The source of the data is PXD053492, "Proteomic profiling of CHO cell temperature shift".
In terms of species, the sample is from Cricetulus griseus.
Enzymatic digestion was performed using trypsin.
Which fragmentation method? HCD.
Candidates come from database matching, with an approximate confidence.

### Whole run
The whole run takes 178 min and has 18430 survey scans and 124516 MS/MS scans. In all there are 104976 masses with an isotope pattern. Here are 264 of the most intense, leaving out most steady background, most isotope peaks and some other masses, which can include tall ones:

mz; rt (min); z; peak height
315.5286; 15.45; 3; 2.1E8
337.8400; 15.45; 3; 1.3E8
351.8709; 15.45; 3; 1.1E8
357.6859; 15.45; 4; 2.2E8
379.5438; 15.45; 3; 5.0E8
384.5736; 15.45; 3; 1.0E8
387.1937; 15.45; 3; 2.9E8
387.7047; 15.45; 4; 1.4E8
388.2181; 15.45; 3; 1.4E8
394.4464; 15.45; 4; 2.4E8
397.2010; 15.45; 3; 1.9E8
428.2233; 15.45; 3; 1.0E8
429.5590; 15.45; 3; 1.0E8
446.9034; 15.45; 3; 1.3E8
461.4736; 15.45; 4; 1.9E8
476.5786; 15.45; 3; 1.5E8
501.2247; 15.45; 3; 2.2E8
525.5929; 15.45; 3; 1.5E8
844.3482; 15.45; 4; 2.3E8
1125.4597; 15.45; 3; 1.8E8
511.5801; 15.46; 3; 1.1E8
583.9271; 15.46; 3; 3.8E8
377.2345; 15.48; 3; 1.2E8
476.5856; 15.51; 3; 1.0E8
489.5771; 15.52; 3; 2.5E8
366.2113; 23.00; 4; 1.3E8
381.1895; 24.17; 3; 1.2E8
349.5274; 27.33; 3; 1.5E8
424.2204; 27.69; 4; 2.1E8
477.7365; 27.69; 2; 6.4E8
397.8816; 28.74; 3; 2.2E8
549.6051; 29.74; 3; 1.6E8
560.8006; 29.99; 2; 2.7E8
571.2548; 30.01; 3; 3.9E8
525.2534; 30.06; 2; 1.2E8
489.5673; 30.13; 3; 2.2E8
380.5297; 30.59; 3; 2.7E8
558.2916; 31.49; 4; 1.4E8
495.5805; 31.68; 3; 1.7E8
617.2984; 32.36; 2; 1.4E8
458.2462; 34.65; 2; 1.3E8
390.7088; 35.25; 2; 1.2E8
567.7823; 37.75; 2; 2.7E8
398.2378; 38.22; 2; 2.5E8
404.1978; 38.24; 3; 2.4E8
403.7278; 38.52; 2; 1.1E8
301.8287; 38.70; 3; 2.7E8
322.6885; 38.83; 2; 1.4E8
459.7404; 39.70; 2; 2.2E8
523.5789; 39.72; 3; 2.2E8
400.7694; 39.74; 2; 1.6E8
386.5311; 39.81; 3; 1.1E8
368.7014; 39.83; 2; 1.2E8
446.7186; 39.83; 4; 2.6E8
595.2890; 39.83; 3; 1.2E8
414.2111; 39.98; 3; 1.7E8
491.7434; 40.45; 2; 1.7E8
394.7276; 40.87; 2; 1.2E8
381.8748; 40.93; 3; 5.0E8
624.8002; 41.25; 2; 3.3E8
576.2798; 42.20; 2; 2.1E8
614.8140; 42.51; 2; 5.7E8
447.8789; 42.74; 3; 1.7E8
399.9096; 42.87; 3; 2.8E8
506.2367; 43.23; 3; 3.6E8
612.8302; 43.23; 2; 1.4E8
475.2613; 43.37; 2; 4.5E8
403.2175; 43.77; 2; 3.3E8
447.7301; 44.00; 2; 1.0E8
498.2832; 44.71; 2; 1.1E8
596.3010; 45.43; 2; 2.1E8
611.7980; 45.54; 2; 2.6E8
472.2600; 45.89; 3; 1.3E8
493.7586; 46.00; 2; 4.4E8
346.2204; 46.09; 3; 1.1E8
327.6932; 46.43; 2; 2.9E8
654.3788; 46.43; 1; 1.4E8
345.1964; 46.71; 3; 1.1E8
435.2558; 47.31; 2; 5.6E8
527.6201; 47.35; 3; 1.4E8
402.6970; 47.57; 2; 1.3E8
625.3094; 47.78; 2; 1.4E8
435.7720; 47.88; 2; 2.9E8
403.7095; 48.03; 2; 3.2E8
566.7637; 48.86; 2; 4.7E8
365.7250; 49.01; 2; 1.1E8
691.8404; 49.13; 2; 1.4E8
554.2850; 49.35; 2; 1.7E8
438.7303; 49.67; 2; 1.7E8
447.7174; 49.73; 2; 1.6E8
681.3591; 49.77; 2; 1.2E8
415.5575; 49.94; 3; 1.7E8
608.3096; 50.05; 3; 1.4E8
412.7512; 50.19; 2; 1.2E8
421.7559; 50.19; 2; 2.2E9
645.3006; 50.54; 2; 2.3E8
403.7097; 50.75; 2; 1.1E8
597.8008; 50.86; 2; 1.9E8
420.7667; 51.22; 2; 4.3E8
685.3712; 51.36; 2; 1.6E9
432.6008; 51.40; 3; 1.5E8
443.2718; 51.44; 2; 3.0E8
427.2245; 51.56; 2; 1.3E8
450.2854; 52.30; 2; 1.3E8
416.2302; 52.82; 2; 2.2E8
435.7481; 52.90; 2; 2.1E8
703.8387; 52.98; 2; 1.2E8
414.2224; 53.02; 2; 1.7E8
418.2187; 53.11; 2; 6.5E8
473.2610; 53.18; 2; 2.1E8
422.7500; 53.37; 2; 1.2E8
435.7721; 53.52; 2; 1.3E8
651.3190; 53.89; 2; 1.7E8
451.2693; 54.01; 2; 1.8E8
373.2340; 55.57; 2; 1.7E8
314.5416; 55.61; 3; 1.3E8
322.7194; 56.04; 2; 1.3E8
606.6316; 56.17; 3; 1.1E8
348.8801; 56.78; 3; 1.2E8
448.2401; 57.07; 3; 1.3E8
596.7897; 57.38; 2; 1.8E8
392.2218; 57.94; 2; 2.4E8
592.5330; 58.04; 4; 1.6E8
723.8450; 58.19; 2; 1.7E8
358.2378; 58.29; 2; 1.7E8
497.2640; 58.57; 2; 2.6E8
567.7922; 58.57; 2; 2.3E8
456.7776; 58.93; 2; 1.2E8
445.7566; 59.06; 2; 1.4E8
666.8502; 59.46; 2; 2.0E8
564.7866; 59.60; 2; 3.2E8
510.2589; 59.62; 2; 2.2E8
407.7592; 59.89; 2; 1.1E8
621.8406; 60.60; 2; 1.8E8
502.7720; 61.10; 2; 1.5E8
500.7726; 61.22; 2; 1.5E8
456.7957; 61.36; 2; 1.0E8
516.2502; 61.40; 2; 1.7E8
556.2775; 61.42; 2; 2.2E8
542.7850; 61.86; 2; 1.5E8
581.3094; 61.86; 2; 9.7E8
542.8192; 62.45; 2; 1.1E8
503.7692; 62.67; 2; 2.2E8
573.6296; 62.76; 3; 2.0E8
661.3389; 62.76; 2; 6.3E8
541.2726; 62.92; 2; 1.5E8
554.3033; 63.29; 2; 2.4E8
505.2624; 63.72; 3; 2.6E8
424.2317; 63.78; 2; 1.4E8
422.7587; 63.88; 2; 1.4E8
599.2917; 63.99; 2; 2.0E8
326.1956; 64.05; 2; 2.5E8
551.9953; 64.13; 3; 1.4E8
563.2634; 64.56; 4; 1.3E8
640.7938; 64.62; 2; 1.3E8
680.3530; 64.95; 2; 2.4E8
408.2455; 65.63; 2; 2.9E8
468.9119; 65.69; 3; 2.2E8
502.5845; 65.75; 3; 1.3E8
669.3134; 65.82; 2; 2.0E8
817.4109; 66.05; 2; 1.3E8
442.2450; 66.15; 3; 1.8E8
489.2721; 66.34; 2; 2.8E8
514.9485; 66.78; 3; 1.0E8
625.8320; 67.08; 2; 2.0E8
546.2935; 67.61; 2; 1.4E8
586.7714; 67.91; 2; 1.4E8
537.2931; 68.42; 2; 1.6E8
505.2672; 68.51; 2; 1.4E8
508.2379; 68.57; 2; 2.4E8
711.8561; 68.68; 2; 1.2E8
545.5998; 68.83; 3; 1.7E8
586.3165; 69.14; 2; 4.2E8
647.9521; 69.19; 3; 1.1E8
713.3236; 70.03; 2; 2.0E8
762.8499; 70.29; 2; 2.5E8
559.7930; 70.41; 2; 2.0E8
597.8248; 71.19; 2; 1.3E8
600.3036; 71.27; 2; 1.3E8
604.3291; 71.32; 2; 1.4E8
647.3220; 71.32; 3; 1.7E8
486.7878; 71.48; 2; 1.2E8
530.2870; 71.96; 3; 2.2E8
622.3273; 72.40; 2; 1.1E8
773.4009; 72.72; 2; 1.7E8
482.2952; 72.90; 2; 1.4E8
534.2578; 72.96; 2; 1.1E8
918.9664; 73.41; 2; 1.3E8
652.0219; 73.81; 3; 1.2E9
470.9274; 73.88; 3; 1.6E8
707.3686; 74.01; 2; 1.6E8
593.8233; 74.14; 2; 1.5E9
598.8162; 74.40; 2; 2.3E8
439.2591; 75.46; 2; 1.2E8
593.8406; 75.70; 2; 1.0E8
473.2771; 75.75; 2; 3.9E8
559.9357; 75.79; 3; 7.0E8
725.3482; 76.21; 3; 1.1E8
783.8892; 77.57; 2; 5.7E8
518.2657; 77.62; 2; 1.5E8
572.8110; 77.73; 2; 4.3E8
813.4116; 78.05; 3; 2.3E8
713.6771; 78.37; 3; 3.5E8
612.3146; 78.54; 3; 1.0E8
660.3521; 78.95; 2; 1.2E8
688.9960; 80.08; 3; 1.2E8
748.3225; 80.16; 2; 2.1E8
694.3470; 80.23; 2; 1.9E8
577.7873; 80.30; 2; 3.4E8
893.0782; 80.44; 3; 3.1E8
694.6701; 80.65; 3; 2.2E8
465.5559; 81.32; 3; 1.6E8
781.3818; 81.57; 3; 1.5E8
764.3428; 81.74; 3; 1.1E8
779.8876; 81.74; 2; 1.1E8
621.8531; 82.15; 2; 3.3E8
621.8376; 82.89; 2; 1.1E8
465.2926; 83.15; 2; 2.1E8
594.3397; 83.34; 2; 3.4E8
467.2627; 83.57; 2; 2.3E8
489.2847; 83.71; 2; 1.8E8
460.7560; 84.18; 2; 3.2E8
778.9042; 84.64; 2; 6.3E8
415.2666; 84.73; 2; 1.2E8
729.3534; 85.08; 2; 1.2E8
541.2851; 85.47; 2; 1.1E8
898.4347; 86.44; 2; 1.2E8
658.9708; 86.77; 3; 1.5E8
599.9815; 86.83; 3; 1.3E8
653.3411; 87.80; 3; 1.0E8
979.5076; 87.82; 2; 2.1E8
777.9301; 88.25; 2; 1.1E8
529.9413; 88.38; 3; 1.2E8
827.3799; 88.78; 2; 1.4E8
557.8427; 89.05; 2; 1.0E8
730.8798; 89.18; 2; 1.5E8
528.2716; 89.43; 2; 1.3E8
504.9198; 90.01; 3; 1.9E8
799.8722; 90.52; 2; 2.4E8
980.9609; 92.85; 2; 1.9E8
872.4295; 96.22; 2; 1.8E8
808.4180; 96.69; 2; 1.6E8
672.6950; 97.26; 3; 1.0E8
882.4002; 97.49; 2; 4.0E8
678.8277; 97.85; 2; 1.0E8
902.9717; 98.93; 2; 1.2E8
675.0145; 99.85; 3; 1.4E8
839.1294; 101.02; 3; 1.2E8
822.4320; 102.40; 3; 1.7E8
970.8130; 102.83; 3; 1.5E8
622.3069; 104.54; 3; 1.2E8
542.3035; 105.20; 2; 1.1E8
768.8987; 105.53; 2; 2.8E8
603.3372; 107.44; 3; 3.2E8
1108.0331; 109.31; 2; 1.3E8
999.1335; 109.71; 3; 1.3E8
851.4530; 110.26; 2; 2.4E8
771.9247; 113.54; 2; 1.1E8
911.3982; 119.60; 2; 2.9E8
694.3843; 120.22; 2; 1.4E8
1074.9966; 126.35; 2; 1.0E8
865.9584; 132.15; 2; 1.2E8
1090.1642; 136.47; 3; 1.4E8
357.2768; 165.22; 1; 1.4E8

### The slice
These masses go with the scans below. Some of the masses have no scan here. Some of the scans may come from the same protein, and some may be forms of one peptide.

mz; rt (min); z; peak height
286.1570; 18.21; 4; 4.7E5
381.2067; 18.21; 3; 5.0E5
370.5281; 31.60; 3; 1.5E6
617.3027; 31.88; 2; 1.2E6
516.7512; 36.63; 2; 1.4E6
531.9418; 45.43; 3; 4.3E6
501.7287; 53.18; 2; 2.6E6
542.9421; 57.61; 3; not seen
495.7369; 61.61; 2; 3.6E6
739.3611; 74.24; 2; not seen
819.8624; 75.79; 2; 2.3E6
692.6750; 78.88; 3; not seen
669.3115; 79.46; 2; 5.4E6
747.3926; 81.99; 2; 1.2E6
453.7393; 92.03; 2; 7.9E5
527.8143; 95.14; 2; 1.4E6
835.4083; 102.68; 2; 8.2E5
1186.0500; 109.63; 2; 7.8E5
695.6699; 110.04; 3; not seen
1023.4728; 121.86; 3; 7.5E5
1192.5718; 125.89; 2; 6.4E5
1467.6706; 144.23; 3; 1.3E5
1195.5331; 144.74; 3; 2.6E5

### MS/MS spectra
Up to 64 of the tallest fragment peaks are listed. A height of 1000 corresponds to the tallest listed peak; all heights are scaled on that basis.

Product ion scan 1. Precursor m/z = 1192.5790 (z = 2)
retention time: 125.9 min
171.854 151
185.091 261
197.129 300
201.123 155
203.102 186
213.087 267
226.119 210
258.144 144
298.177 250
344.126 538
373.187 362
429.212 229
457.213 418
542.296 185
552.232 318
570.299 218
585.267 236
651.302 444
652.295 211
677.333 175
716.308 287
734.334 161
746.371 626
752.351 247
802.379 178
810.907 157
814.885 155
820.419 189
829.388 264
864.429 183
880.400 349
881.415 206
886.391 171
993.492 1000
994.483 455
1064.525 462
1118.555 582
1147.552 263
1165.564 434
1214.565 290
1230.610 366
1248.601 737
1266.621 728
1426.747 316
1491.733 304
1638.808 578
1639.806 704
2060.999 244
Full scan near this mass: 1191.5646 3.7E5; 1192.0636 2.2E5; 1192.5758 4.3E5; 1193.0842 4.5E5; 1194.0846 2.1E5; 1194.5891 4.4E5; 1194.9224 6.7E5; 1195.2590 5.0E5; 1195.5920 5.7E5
Ranking:
#1 GHNGWVTQIATTPQFPDMILSA	90%
Protein: Small ribosomal subunit protein RACK1 (Rack1, A0A8C2MBB0)
Assigned peaks:
185.091	int PD-CO
201.123	int VT
203.102	int TT
213.087	int PD
226.119	int PQ
344.126	int PDM
373.187	int PQF
457.213	int PDMI
552.232	b5
570.299	int PDMIL
585.267	int PQFPD
651.302	b6
716.308	int PQFPDM
734.334	b7-H2O
746.371	y7
752.351	b7
810.907	b15-H2O++
880.400	b8
993.492	b9
1064.525	b10
1118.555	y10
1147.552	b11-H2O
1165.564	b11
1248.601	b12-H2O
1266.621	b12
1491.733	b14
1638.808	b15
1639.806	b15 iso1

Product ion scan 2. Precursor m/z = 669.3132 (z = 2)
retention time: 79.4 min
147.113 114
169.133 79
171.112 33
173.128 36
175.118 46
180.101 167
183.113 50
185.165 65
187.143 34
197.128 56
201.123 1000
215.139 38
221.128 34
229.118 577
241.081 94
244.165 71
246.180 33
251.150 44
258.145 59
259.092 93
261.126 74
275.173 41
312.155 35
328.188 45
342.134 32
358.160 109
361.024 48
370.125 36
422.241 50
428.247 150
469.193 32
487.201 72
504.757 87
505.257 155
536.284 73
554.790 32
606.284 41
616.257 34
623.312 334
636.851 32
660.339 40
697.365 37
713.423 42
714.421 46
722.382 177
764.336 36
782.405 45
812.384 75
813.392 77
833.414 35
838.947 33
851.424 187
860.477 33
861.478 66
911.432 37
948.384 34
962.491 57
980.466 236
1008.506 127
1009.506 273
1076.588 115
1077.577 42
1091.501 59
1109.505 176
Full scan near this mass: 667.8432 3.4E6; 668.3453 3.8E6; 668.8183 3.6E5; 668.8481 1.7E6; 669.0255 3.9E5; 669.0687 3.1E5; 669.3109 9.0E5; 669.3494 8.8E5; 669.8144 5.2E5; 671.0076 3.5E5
Ranking:
#1 DLEEEVSNFQK	99%
Protein: Septin (Septin11, A0A9J7J874)
Assigned peaks:
147.113	y1
201.123	a2
229.118	b2
241.081	int EE-H2O
258.145	y2-NH3
259.092	int EE
275.173	y2
312.155	y5++
358.160	b3
422.241	y3
469.193	b4-H2O
487.201	b4
536.284	y4
606.284	y5-NH3
623.312	y5
722.382	y6
833.414	y7-H2O
851.424	y7
980.466	y8
1091.501	y9-H2O
1109.505	y9

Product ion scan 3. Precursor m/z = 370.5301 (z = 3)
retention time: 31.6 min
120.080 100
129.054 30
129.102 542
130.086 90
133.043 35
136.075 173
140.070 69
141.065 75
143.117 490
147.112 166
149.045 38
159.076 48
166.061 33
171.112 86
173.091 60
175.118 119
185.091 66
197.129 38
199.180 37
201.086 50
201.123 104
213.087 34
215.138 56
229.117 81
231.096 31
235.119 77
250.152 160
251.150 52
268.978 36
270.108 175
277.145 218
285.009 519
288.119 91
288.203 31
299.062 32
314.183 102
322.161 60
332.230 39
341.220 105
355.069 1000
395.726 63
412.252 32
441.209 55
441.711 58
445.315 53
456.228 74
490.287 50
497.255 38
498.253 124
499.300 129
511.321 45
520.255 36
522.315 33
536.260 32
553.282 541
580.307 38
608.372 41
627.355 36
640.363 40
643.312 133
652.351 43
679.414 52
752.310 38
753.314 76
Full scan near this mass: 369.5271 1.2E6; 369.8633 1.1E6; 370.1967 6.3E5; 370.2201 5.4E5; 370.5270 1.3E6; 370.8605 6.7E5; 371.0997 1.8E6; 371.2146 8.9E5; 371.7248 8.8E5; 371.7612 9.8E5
Ranking:
#1 ETAEAYLGKK	80%
#2 GLGTEVPGSHR	15%
Protein: Endoplasmic reticulum chaperone BiP (HSPA5, G3I8R9), if the peptide is right
Assigned peaks under the best match:
129.102	y1-H2O
130.086	y1-NH3
136.075	imm Y
147.112	y1
213.087	b2-H2O
231.096	b2
332.230	y3
395.726	y7-H2O++
445.315	y4
608.372	y5
679.414	y6

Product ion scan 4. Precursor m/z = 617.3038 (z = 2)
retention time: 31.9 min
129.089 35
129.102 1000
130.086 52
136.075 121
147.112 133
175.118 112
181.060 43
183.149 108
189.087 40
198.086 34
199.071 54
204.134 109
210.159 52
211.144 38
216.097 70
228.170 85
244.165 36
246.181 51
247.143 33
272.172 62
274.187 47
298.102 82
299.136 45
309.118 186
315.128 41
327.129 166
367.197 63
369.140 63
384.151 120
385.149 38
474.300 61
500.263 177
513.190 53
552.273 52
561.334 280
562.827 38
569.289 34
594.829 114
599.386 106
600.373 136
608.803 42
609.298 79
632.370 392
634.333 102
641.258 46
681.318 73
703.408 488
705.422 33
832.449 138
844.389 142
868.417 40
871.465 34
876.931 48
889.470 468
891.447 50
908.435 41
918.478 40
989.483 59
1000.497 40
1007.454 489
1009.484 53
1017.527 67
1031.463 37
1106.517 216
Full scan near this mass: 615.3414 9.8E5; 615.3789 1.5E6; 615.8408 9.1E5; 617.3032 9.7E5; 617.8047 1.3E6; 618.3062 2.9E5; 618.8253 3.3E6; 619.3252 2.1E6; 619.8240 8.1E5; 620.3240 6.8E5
Ranking:
#1 ESQGEAASTVVR	99%
Protein: Spartin (H671_1g1417, A0A061IPX9)
Assigned peaks:
175.118	y1
189.087	a2
199.071	b2-H2O
274.187	y2
315.128	int QGE
327.129	b3-H2O
384.151	b4-H2O
474.300	y4
500.263	y10-H2O++
513.190	b5-H2O
561.334	y5
632.370	y6
703.408	y7
832.449	y8
871.465	y9-H2O
889.470	y9
1000.497	y10-NH3
1017.527	y10

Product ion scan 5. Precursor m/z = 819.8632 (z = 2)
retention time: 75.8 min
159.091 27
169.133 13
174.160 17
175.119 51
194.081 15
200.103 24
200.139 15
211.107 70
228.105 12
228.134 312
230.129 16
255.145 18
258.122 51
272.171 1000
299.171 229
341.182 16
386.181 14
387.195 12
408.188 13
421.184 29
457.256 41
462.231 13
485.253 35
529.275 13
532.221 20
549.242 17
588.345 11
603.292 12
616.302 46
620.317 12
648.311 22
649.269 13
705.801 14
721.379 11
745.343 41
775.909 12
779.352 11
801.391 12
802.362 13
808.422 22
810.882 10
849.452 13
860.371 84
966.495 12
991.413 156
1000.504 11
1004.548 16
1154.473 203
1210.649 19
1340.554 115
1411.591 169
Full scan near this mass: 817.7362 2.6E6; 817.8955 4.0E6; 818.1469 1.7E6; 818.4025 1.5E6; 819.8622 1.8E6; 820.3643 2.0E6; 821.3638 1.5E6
Ranking:
#1 VQAWYMDESAADPR	99%
Protein: Acireductone dioxygenase (Adi1, G3I3C4)
Assigned peaks:
159.091	imm W
175.119	y1
200.103	int QA
200.139	a2
211.107	b2-NH3
228.134	b2
230.129	int AW-CO
255.145	y2-NH3
258.122	int AW
272.171	y2
299.171	b3
386.181	int QAW
387.195	y3
421.184	int AWY
457.256	a4
485.253	b4
529.275	y5
549.242	int QAWY
616.302	y6
620.317	a5
648.311	b5
745.343	y7
779.352	b6
860.371	y8
991.413	y9
1154.473	y10
1340.554	y11
1411.591	y12

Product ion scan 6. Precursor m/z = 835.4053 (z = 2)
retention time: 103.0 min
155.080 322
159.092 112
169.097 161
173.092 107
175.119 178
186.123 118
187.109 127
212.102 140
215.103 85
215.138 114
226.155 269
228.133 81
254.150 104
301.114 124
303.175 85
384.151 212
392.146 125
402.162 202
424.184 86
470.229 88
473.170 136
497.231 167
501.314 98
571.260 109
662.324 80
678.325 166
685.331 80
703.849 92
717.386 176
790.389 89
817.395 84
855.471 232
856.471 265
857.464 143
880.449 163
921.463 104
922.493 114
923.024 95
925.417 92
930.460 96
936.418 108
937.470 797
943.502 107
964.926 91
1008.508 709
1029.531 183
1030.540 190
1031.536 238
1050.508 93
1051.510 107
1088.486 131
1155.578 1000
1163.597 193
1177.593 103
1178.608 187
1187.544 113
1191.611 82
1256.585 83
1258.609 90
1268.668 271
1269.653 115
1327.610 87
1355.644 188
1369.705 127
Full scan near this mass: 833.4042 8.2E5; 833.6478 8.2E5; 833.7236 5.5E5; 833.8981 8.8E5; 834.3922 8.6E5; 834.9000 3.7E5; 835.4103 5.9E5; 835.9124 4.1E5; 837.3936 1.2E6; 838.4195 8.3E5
Ranking:
#1 DGQTLFAGYTDNLVR	99%
Protein: Small ribosomal subunit protein RACK1 (Rack1, A0A8C2MBB0)
Assigned peaks:
175.119	y1
215.138	int TL
228.133	int NL
301.114	b3
384.151	b4-H2O
402.162	b4
497.231	b5-H2O
501.314	y4
717.386	y6
880.449	y7
936.418	b9-NH3
937.470	y8
1008.508	y9
1155.578	y10
1268.668	y11
1369.705	y12

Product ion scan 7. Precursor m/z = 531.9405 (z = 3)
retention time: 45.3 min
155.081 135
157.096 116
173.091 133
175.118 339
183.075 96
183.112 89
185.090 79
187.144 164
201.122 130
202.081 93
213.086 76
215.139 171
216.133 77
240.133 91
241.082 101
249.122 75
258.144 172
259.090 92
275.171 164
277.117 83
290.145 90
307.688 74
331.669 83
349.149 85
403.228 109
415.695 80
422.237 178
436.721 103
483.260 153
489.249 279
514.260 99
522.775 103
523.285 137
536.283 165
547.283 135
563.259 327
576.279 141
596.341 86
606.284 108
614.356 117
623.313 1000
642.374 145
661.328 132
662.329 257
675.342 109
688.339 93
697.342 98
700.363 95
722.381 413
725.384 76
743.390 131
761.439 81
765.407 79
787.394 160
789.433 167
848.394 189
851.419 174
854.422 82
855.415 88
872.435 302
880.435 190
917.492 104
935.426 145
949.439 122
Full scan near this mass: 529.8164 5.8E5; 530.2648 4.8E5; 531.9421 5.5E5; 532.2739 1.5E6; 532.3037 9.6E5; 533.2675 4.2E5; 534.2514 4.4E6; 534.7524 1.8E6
Relative to scan 2, this peptide measures about 256.19 Da heavier. Shared peaks include scan 2's y2, y3, y4, y5, y6 and y7. Moved by the same mass: scan 2's b3 to 614.356 (b5 here), b4 to 743.390 (b6 here).
Ranking:
#1 KKDLEEEVSNFQK	99%
Protein: Septin (Septin11, A0A9J7J874)
Assigned peaks:
258.144	y2-NH3
275.171	y2
349.149	int SNF
422.237	y3
436.721	b7++
536.283	y4
596.341	b5-H2O
606.284	y5-NH3
614.356	b5
623.313	y5
722.381	y6
725.384	b6-H2O
743.390	b6
851.419	y7
854.422	b7-H2O
855.415	b7-NH3
872.435	b7

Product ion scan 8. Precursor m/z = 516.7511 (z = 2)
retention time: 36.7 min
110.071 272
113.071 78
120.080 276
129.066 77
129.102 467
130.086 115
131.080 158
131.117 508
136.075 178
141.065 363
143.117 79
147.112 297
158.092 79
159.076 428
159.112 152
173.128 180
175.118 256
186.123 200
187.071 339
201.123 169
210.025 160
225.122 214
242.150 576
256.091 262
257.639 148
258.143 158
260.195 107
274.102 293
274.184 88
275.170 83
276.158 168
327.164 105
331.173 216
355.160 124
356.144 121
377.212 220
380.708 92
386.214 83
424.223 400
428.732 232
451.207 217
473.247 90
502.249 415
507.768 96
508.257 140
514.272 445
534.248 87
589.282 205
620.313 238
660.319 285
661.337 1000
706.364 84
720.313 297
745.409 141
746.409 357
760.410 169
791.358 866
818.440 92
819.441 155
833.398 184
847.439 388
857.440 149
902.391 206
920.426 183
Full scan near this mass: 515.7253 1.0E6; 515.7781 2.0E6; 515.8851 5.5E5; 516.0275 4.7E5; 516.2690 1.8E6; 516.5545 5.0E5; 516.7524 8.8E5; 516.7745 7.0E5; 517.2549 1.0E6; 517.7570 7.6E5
Ranking:
#1 LQMASPEEK	99%
Protein: PCI domain-containing protein 2 (H671_1g1760, A0A061IPB9)
Assigned peaks:
129.102	y1-H2O
130.086	y1-NH3
147.112	y1
225.122	b2-NH3
242.150	b2
258.143	y2-H2O
276.158	y2
356.144	int PEE
451.207	y8-H2O++
502.249	y4
589.282	y5
660.319	y6
791.358	y7
902.391	y8-NH3

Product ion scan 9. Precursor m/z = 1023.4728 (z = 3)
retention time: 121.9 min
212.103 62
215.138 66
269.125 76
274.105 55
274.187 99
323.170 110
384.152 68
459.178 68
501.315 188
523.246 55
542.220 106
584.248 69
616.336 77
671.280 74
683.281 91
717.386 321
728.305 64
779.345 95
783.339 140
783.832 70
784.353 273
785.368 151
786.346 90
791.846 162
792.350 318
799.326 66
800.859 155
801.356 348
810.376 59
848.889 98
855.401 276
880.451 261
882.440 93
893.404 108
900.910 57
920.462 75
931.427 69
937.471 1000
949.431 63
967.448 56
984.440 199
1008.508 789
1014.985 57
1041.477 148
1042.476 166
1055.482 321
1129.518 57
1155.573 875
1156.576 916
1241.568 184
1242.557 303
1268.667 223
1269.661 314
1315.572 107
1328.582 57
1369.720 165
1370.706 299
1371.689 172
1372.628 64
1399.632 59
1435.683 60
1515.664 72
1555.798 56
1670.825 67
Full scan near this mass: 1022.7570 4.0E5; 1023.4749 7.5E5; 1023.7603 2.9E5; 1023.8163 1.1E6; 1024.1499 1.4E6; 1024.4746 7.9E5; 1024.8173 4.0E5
Against scan 6, this peptide measures about 1398.60 Da heavier. Recurring here: scan 6's y4, y6, y7, y8, y9, y10, y11 and y12.
Ranking:
#1 AEPPQC[Carbamidomethyl]TSLAWSADGQTLFAGYTDNLVR	90%
Protein: Small ribosomal subunit protein RACK1 (Rack1, A0A8C2MBB0)
Assigned peaks:
215.138	int TL
274.105	int SAD
274.187	y2
323.170	int PPQ
501.315	y4
523.246	b5
584.248	int PPQC[Carbamidomethyl]T
616.336	y5
671.280	int PPQC[Carbamidomethyl]TS
683.281	b6
717.386	y6
880.451	y7
920.462	y8-NH3
937.471	y8
984.440	b9
1008.508	y9
1055.482	b10
1155.573	y10
1156.576	y10 iso1
1241.568	b11
1268.667	y11
1269.661	y11 iso1
1328.582	b12
1369.720	y12
1399.632	b13

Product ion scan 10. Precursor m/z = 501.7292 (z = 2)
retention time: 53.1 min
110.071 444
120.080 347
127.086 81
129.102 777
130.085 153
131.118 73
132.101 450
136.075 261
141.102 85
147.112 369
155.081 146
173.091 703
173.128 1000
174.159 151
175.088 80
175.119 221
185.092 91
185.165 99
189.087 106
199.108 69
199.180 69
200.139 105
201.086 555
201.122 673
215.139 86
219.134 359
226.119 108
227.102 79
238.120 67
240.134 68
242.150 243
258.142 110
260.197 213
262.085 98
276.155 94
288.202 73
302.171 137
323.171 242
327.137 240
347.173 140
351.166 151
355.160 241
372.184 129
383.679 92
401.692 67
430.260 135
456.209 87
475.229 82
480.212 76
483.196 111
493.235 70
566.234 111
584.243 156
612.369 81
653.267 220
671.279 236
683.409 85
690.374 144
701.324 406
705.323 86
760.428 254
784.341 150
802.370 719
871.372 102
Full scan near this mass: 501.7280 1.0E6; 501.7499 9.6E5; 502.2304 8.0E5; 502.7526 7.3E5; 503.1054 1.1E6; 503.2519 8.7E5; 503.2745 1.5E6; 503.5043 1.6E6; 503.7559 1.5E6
Ranking:
#1 AEPPQC[Carbamidomethyl]TSL	99%
Protein: Small ribosomal subunit protein RACK1 (Rack1, A0A8C2MBB0)
Assigned peaks:
132.101	y1
173.091	a2
201.086	b2
201.122	y2-H2O
219.134	y2
302.171	y3-H2O
323.171	int PPQ
480.212	y4
671.279	int PPQC[Carbamidomethyl]TS
705.323	y6
802.370	y7

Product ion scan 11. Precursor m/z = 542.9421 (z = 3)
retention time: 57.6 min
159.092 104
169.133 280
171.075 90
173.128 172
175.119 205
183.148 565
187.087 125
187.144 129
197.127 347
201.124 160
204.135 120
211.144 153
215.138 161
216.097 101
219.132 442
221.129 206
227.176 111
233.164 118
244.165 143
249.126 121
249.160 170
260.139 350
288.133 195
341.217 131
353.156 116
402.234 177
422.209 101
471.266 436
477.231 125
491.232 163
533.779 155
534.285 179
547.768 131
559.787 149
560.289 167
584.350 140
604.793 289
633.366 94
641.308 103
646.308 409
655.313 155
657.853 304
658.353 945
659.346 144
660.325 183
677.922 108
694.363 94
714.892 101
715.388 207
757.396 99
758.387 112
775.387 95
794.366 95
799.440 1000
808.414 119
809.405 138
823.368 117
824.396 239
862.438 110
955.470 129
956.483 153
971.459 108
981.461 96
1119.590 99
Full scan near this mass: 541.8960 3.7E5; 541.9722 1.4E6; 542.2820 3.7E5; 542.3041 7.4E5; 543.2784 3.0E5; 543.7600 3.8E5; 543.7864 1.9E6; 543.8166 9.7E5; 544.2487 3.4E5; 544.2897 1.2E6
Ranking:
#1 TNHIGHTGYLNTVTV	99%
Protein: Small ribosomal subunit protein RACK1 (Rack1, A0A8C2MBB0)
Assigned peaks:
201.124	y2-H2O
216.097	b2
219.132	y2
353.156	b3
491.232	b9++
547.768	b10++
604.793	b11++
646.308	b12-H2O++
655.313	b12++
660.325	b6
981.461	b9

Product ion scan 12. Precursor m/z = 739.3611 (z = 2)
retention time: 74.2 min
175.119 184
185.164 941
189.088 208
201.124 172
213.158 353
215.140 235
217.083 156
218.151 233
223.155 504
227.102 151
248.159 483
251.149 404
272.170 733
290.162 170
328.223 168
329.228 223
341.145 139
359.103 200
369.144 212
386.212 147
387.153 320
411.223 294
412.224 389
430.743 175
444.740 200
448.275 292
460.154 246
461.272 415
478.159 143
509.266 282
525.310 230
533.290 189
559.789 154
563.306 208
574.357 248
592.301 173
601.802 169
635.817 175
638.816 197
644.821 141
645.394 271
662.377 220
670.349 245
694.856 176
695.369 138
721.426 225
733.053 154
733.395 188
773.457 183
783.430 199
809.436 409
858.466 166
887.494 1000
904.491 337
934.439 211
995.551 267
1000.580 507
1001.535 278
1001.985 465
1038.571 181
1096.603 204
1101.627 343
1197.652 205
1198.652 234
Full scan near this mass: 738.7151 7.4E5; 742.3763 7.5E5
Ranking:
#1 DTC[Carbamidomethyl]TINQALGSVAK	90%
Protein: Diacylglycerol kinase (Dgka, A0A9J7F4Y1)
Assigned peaks:
189.088	a2
201.124	y2-NH3
217.083	b2
218.151	y2
359.103	b3-H2O
460.154	b4-H2O
461.272	y5
478.159	b4
574.357	y6
645.394	y7
773.457	y8
887.494	y9
1000.580	y10
1101.627	y11
Apparently also in the isolation window: LVSNHSLHETTSVFVDSLTK (3+, m/z 738.71): b2 213.158, y2 248.159, y4 448.275, y5 563.306, y6 662.377, y7 809.436

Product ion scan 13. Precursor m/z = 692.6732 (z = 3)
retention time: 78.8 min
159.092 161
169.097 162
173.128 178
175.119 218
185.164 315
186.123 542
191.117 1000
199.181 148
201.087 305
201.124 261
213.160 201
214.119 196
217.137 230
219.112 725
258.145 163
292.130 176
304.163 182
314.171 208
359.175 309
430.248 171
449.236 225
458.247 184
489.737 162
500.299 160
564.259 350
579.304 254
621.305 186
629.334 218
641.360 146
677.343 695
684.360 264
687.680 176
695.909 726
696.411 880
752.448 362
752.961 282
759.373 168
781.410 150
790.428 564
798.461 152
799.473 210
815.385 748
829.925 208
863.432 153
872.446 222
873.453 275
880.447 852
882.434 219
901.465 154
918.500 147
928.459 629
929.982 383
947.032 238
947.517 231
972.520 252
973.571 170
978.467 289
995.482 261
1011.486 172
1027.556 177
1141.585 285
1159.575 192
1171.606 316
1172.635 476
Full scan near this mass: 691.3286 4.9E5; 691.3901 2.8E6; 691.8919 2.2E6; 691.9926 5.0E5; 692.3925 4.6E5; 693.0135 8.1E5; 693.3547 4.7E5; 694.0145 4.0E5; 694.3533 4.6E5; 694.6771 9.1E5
Ranking:
#1 QTGHTLLEDYQIIDSSQK	90%
Protein: Spartin (H671_1g1417, A0A061IPX9)
Assigned peaks:
258.145	y2-NH3
449.236	y4
489.737	b9-NH3++
564.259	y5
621.305	b6-NH3
677.343	y6
790.428	y7
863.432	b8-NH3
880.447	b8
901.465	y8-NH3
918.500	y8
978.467	b9-NH3
995.482	b9

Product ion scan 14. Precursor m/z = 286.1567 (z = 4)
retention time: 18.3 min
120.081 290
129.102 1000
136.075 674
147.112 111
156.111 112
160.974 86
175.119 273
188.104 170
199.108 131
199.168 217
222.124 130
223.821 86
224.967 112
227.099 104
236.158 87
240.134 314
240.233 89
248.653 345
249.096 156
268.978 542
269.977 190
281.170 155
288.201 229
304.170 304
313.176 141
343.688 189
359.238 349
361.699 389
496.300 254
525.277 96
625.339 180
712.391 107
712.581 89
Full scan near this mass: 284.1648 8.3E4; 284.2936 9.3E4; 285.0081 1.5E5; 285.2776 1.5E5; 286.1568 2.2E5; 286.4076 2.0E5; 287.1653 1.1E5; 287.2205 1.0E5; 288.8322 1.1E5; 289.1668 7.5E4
Ranking:
#1 QKYPEHAIR	99%
Protein: DNA replication licensing factor MCM5 (Mcm5, A0A9J7FTT2)
Assigned peaks:
136.075	imm Y
175.119	y1
240.134	b2-NH3
248.653	y4++
288.201	y2
304.170	y5-H2O++
313.176	y5++
359.238	y3
361.699	y6++
496.300	y4
625.339	y5

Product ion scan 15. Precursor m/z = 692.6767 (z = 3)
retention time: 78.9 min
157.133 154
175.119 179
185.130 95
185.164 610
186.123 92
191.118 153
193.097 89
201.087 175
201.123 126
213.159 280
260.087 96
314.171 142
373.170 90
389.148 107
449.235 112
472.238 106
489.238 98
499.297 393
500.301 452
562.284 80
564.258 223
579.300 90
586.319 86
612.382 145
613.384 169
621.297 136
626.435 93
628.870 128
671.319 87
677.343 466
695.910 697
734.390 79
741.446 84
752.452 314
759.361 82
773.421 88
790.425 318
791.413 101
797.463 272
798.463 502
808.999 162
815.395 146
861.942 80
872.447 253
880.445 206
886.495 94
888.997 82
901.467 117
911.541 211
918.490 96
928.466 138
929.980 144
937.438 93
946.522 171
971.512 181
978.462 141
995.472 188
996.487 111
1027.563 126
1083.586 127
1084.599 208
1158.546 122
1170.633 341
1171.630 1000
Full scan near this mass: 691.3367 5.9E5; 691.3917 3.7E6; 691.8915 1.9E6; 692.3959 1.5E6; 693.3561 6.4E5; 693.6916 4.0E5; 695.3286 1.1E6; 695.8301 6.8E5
Same precursor as scan 13 and at about the same time. The peaks in common include scan 13's b8, b9, y4, y5, y6, y7 and y8.
Ranking:
#1 QTGHTLLEDYQIIDSSQK	90%
Protein: Spartin (H671_1g1417, A0A061IPX9)
Assigned peaks:
449.235	y4
489.238	b9-H2O++
564.258	y5
621.297	b6-NH3
677.343	y6
734.390	b7-NH3
790.425	y7
880.445	b8
901.467	y8-NH3
918.490	y8
978.462	b9-NH3
995.472	b9
1158.546	b10
Apparently also in the isolation window: VLSGDLGQLPAGVR (2+, m/z 691.39): y1 175.119, b2 213.159, b5 472.238, y5 499.297, y6 612.382, y8 797.463

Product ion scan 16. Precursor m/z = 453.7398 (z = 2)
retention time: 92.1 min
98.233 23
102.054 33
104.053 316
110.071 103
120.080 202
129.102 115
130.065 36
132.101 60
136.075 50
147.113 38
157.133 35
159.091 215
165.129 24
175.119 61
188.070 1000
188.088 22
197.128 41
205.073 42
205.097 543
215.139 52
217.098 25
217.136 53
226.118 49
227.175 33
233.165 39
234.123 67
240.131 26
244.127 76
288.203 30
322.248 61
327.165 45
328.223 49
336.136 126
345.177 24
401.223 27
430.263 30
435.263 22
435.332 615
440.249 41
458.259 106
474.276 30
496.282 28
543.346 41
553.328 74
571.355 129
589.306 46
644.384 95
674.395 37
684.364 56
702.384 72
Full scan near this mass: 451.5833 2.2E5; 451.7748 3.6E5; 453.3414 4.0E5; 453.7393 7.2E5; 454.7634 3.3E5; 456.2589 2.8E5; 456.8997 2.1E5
Ranking:
#1 DKTIIMW	95%
Protein: Small ribosomal subunit protein RACK1 (Rack1, A0A8C2MBB0)
Assigned peaks:
104.053	imm M
159.091	imm W
205.097	y1
226.118	b2-H2O
244.127	b2
327.165	b3-H2O
328.223	int TII
336.136	y2
345.177	b3
430.263	a4
440.249	b4-H2O
458.259	b4
543.346	a5
553.328	b5-H2O
571.355	b5
684.364	b6-H2O
702.384	b6

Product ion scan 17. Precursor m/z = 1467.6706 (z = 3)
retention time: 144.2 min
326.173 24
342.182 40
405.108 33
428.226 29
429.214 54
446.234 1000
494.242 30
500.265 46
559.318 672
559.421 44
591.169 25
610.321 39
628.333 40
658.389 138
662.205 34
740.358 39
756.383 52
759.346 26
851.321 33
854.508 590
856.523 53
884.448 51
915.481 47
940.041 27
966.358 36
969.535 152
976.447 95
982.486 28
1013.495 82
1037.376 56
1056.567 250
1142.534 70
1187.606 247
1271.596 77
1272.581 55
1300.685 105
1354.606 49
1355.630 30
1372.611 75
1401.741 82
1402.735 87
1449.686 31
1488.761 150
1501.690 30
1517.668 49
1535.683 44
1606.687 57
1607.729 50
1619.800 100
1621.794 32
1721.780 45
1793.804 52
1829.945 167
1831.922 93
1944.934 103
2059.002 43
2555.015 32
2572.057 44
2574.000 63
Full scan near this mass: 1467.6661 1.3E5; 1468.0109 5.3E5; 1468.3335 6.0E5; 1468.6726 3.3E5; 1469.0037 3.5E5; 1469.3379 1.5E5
Ranking:
#1 SLADLQQQEEETYADAC[Carbamidomethyl]DEFLDPIMSTLMSDPVVLPSSR	99%
Protein: Ubiquitin conjugation factor E4 (Ube4a, G3I5R8)
Assigned peaks:
326.173	int LDP
342.182	int PIM
405.108	int C[Carbamidomethyl]DE
428.226	y4-H2O
429.214	y4-NH3
446.234	y4
500.265	b5
559.318	y5
610.321	b6-H2O
628.333	b6
658.389	y6
756.383	b7
854.508	y8
884.448	b8
915.481	y17++
969.535	y9
1013.495	b9
1056.567	y10
1142.534	b10
1187.606	y11
1271.596	b11
1300.685	y12
1354.606	b12-H2O
1372.611	b12
1401.741	y13
1402.735	y13 iso1
1488.761	y14
1517.668	b13-H2O
1535.683	b13
1619.800	y15
1721.780	b15
1829.945	y17
2555.015	b22-NH3
2572.057	b22

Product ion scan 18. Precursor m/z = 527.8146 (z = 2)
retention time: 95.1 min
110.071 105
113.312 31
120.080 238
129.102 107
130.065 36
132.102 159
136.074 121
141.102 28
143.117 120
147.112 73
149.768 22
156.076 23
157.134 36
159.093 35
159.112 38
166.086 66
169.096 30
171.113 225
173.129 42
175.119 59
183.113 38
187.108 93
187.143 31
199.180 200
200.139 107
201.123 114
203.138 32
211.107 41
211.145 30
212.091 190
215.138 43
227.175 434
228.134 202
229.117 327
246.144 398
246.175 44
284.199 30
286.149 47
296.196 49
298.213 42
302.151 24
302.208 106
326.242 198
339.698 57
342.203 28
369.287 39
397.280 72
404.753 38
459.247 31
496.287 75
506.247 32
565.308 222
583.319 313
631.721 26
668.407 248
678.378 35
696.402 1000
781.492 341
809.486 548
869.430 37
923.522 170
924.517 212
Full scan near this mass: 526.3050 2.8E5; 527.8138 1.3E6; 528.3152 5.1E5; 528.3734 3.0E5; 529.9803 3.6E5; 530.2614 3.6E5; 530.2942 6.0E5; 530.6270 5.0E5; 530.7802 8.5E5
Ranking:
#1 REPLSLINL	99%
Protein: Serine/threonine-protein phosphatase PGAM5, mitochondrial (I79_008141, G3HCD3)
Assigned peaks:
132.102	y1
173.129	int LS-CO
183.113	int LS-H2O
199.180	int LI-CO
201.123	int LS
211.145	int PL
227.175	int LI
228.134	y2-H2O
229.117	y2-NH3
246.144	y2
286.149	b2
339.698	b6-H2O++
342.203	y3-NH3
496.287	b4
565.308	b5-H2O
583.319	b5
668.407	a6
696.402	b6
781.492	a7
809.486	b7
923.522	b8

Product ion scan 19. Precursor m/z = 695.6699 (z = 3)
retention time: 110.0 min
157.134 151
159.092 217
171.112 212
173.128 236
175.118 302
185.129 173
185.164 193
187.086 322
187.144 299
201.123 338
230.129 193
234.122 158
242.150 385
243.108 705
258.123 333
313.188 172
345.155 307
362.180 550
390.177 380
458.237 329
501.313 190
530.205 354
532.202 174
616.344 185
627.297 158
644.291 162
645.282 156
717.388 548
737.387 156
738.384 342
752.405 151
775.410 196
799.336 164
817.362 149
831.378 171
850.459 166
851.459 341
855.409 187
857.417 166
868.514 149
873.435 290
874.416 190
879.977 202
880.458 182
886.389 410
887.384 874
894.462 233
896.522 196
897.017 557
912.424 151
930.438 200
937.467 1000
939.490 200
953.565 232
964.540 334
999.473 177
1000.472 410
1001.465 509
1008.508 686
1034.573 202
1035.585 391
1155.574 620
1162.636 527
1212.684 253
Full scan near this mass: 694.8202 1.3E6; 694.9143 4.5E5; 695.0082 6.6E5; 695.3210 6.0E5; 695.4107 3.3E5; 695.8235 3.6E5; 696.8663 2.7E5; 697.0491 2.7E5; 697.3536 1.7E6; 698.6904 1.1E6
Against scan 6, this peptide measures about 415.19 Da heavier. Recurring here: scan 6's y1, y4, y6, y7, y8, y9 and y10.
Ranking:
#1 AWSADGQTLFAGYTDNLVR	99%
Protein: Small ribosomal subunit protein RACK1 (Rack1, A0A8C2MBB0)
Assigned peaks:
159.092	imm W
175.118	y1
230.129	a2
258.123	b2
345.155	b3
501.313	y4
616.344	y5
717.388	y6
799.336	b8-H2O
880.458	y7
912.424	b9-H2O
930.438	b9
937.467	y8
1008.508	y9
1155.574	y10

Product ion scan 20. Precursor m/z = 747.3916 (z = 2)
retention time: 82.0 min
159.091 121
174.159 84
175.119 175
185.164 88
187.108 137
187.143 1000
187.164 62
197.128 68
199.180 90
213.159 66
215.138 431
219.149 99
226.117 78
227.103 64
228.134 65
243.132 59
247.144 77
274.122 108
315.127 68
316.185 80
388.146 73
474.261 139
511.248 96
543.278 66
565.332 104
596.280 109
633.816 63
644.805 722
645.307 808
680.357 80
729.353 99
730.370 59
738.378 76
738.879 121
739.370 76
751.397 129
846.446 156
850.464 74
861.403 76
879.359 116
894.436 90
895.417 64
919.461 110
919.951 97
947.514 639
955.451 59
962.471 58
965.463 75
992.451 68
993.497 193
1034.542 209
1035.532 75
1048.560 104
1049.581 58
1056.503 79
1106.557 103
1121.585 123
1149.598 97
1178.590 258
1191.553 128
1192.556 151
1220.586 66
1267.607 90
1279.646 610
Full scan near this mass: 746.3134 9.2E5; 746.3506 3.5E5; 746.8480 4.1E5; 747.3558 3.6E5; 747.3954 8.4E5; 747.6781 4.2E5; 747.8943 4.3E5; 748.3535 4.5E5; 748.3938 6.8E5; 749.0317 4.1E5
Ranking:
#1 TITGSSPVADFSAIK	99%
Protein: Epidermal growth factor receptor substrate 15 (Eps15, A0A9J7FEH4)
Assigned peaks:
187.143	a2
197.128	b2-H2O
215.138	b2
316.185	b3
474.261	y9++
565.332	y5
680.357	y6
738.879	precursor-NH3++
751.397	y7
850.464	y8
947.514	y9
1034.542	y10
1121.585	y11
1178.590	y12
1279.646	y13

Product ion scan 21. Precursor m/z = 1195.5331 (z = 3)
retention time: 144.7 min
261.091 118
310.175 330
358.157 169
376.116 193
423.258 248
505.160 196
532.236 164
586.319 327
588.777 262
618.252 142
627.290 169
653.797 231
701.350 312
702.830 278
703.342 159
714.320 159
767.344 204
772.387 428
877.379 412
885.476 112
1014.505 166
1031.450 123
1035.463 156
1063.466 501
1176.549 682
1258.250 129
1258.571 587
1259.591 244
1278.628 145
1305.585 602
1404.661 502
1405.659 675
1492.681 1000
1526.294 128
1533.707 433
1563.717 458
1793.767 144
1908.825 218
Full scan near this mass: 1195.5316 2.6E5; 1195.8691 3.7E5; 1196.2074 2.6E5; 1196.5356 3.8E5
Ranking:
#1 HYNLGEYWIEVEMEDLASFDEELADYLYK	99%
Protein: DNA replication licensing factor MCM5 (Mcm5, A0A9J7FTT2)
Assigned peaks:
261.091	int EM
310.175	y2
376.116	int MED
423.258	y3
505.160	int EMED
532.236	b8++
586.319	y4
588.777	b9++
701.350	y5
702.830	b11++
703.342	y11++
714.320	b6
767.344	b12++
772.387	y6
877.379	b7
885.476	y7
1014.505	y8
1035.463	a8
1063.466	b8
1176.549	b9
1258.571	y10
1305.585	b10
1404.661	b11
1405.659	y11
1492.681	y12
1533.707	b12
1563.717	y13
1793.767	b14
1908.825	b15

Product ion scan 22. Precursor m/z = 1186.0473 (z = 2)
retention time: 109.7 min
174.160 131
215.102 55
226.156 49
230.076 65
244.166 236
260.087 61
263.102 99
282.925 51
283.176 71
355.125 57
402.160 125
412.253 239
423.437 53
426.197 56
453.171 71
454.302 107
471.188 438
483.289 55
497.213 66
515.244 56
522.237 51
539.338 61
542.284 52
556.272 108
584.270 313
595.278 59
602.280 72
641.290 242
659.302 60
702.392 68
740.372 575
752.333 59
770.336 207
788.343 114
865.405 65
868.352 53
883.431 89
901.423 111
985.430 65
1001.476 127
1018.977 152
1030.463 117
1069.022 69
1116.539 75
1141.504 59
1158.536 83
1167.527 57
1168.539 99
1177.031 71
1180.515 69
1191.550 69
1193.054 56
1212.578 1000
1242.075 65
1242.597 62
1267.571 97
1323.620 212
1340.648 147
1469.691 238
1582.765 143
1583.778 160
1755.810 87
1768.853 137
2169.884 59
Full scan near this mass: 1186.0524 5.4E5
Ranking:
#1 EPFDLGELEQPNGGFPC[Carbamidomethyl]APAPK at M+1	99%
Protein: Endophilin-A2 (Sh3gl1, A0A061I2T1)
Assigned peaks:
226.156	y2-H2O
244.166	y2
263.102	int FD
412.253	y4
471.188	b4-H2O
483.289	y5
497.213	int PC[Carbamidomethyl]APA
584.270	b5-H2O
602.280	b5
641.290	b6-H2O
659.302	b6
740.372	y7
770.336	b7-H2O
788.343	b7
883.431	b8-H2O
901.423	b8
1001.476	y10
1030.463	b9
1141.504	b10-NH3
1158.536	b10
1177.031	precursor-NH3++
1212.578	y12
1323.620	y13-NH3
1340.648	y13
1469.691	y14
1582.765	y15
1583.778	y15 iso1
1768.853	y17

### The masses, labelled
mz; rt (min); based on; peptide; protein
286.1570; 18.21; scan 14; QKYPEHAIR; Mcm5
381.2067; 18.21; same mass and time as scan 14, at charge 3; QKYPEHAIR; Mcm5
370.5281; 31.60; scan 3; ETAEAYLGKK (uncertain); HSPA5, if the peptide is right
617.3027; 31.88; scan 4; ESQGEAASTVVR; Spartin (A0A061IPX9)
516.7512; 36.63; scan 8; LQMASPEEK; PCI domain-containing protein 2 (A0A061IPB9)
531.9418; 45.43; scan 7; KKDLEEEVSNFQK; Septin11
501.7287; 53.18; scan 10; AEPPQC[Carbamidomethyl]TSL; Rack1
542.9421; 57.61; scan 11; TNHIGHTGYLNTVTV; Rack1
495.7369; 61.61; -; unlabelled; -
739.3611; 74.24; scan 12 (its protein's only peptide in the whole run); DTC[Carbamidomethyl]TINQALGSVAK; Dgka (rests on one peptide)
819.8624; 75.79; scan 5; VQAWYMDESAADPR; Adi1
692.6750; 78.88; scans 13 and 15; QTGHTLLEDYQIIDSSQK; Spartin (A0A061IPX9)
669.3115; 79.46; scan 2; DLEEEVSNFQK; Septin11
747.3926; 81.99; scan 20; TITGSSPVADFSAIK; Eps15
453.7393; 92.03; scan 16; DKTIIMW; Rack1
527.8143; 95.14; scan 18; REPLSLINL; Serine/threonine-protein phosphatase PGAM5, mitochondrial (G3HCD3)
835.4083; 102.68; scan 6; DGQTLFAGYTDNLVR; Rack1
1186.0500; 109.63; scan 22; EPFDLGELEQPNGGFPC[Carbamidomethyl]APAPK at M+1; Sh3gl1
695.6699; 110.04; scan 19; AWSADGQTLFAGYTDNLVR; Rack1
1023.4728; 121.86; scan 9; AEPPQC[Carbamidomethyl]TSLAWSADGQTLFAGYTDNLVR; Rack1
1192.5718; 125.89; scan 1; GHNGWVTQIATTPQFPDMILSA; Rack1
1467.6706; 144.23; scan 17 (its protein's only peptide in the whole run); SLADLQQQEEETYADAC[Carbamidomethyl]DEFLDPIMSTLMSDPVVLPSSR; Ube4a (rests on one peptide)
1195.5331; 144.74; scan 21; HYNLGEYWIEVEMEDLASFDEELADYLYK; Mcm5

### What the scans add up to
- Scans 1, 6, 9, 10, 11, 16 and 19: 7 peptides of Small ribosomal subunit protein RACK1 (Rack1, A0A8C2MBB0). These scans cover residues 13-34, 37-43, 186-200 and 281-308 of its 317 residues.
- Scans 2 and 7: 2 peptides of Septin (Septin11, A0A9J7J874). These scans cover residues 387-399 of its 464 residues.
- Scans 4, 13 and 15: 2 peptides of Spartin (H671_1g1417, A0A061IPX9). These scans cover residues 667-696 of its 715 residues.
- Scans 14 and 21: 2 peptides of DNA replication licensing factor MCM5 (Mcm5, A0A9J7FTT2). These scans cover residues 97-125 and 736-744 of its 769 residues.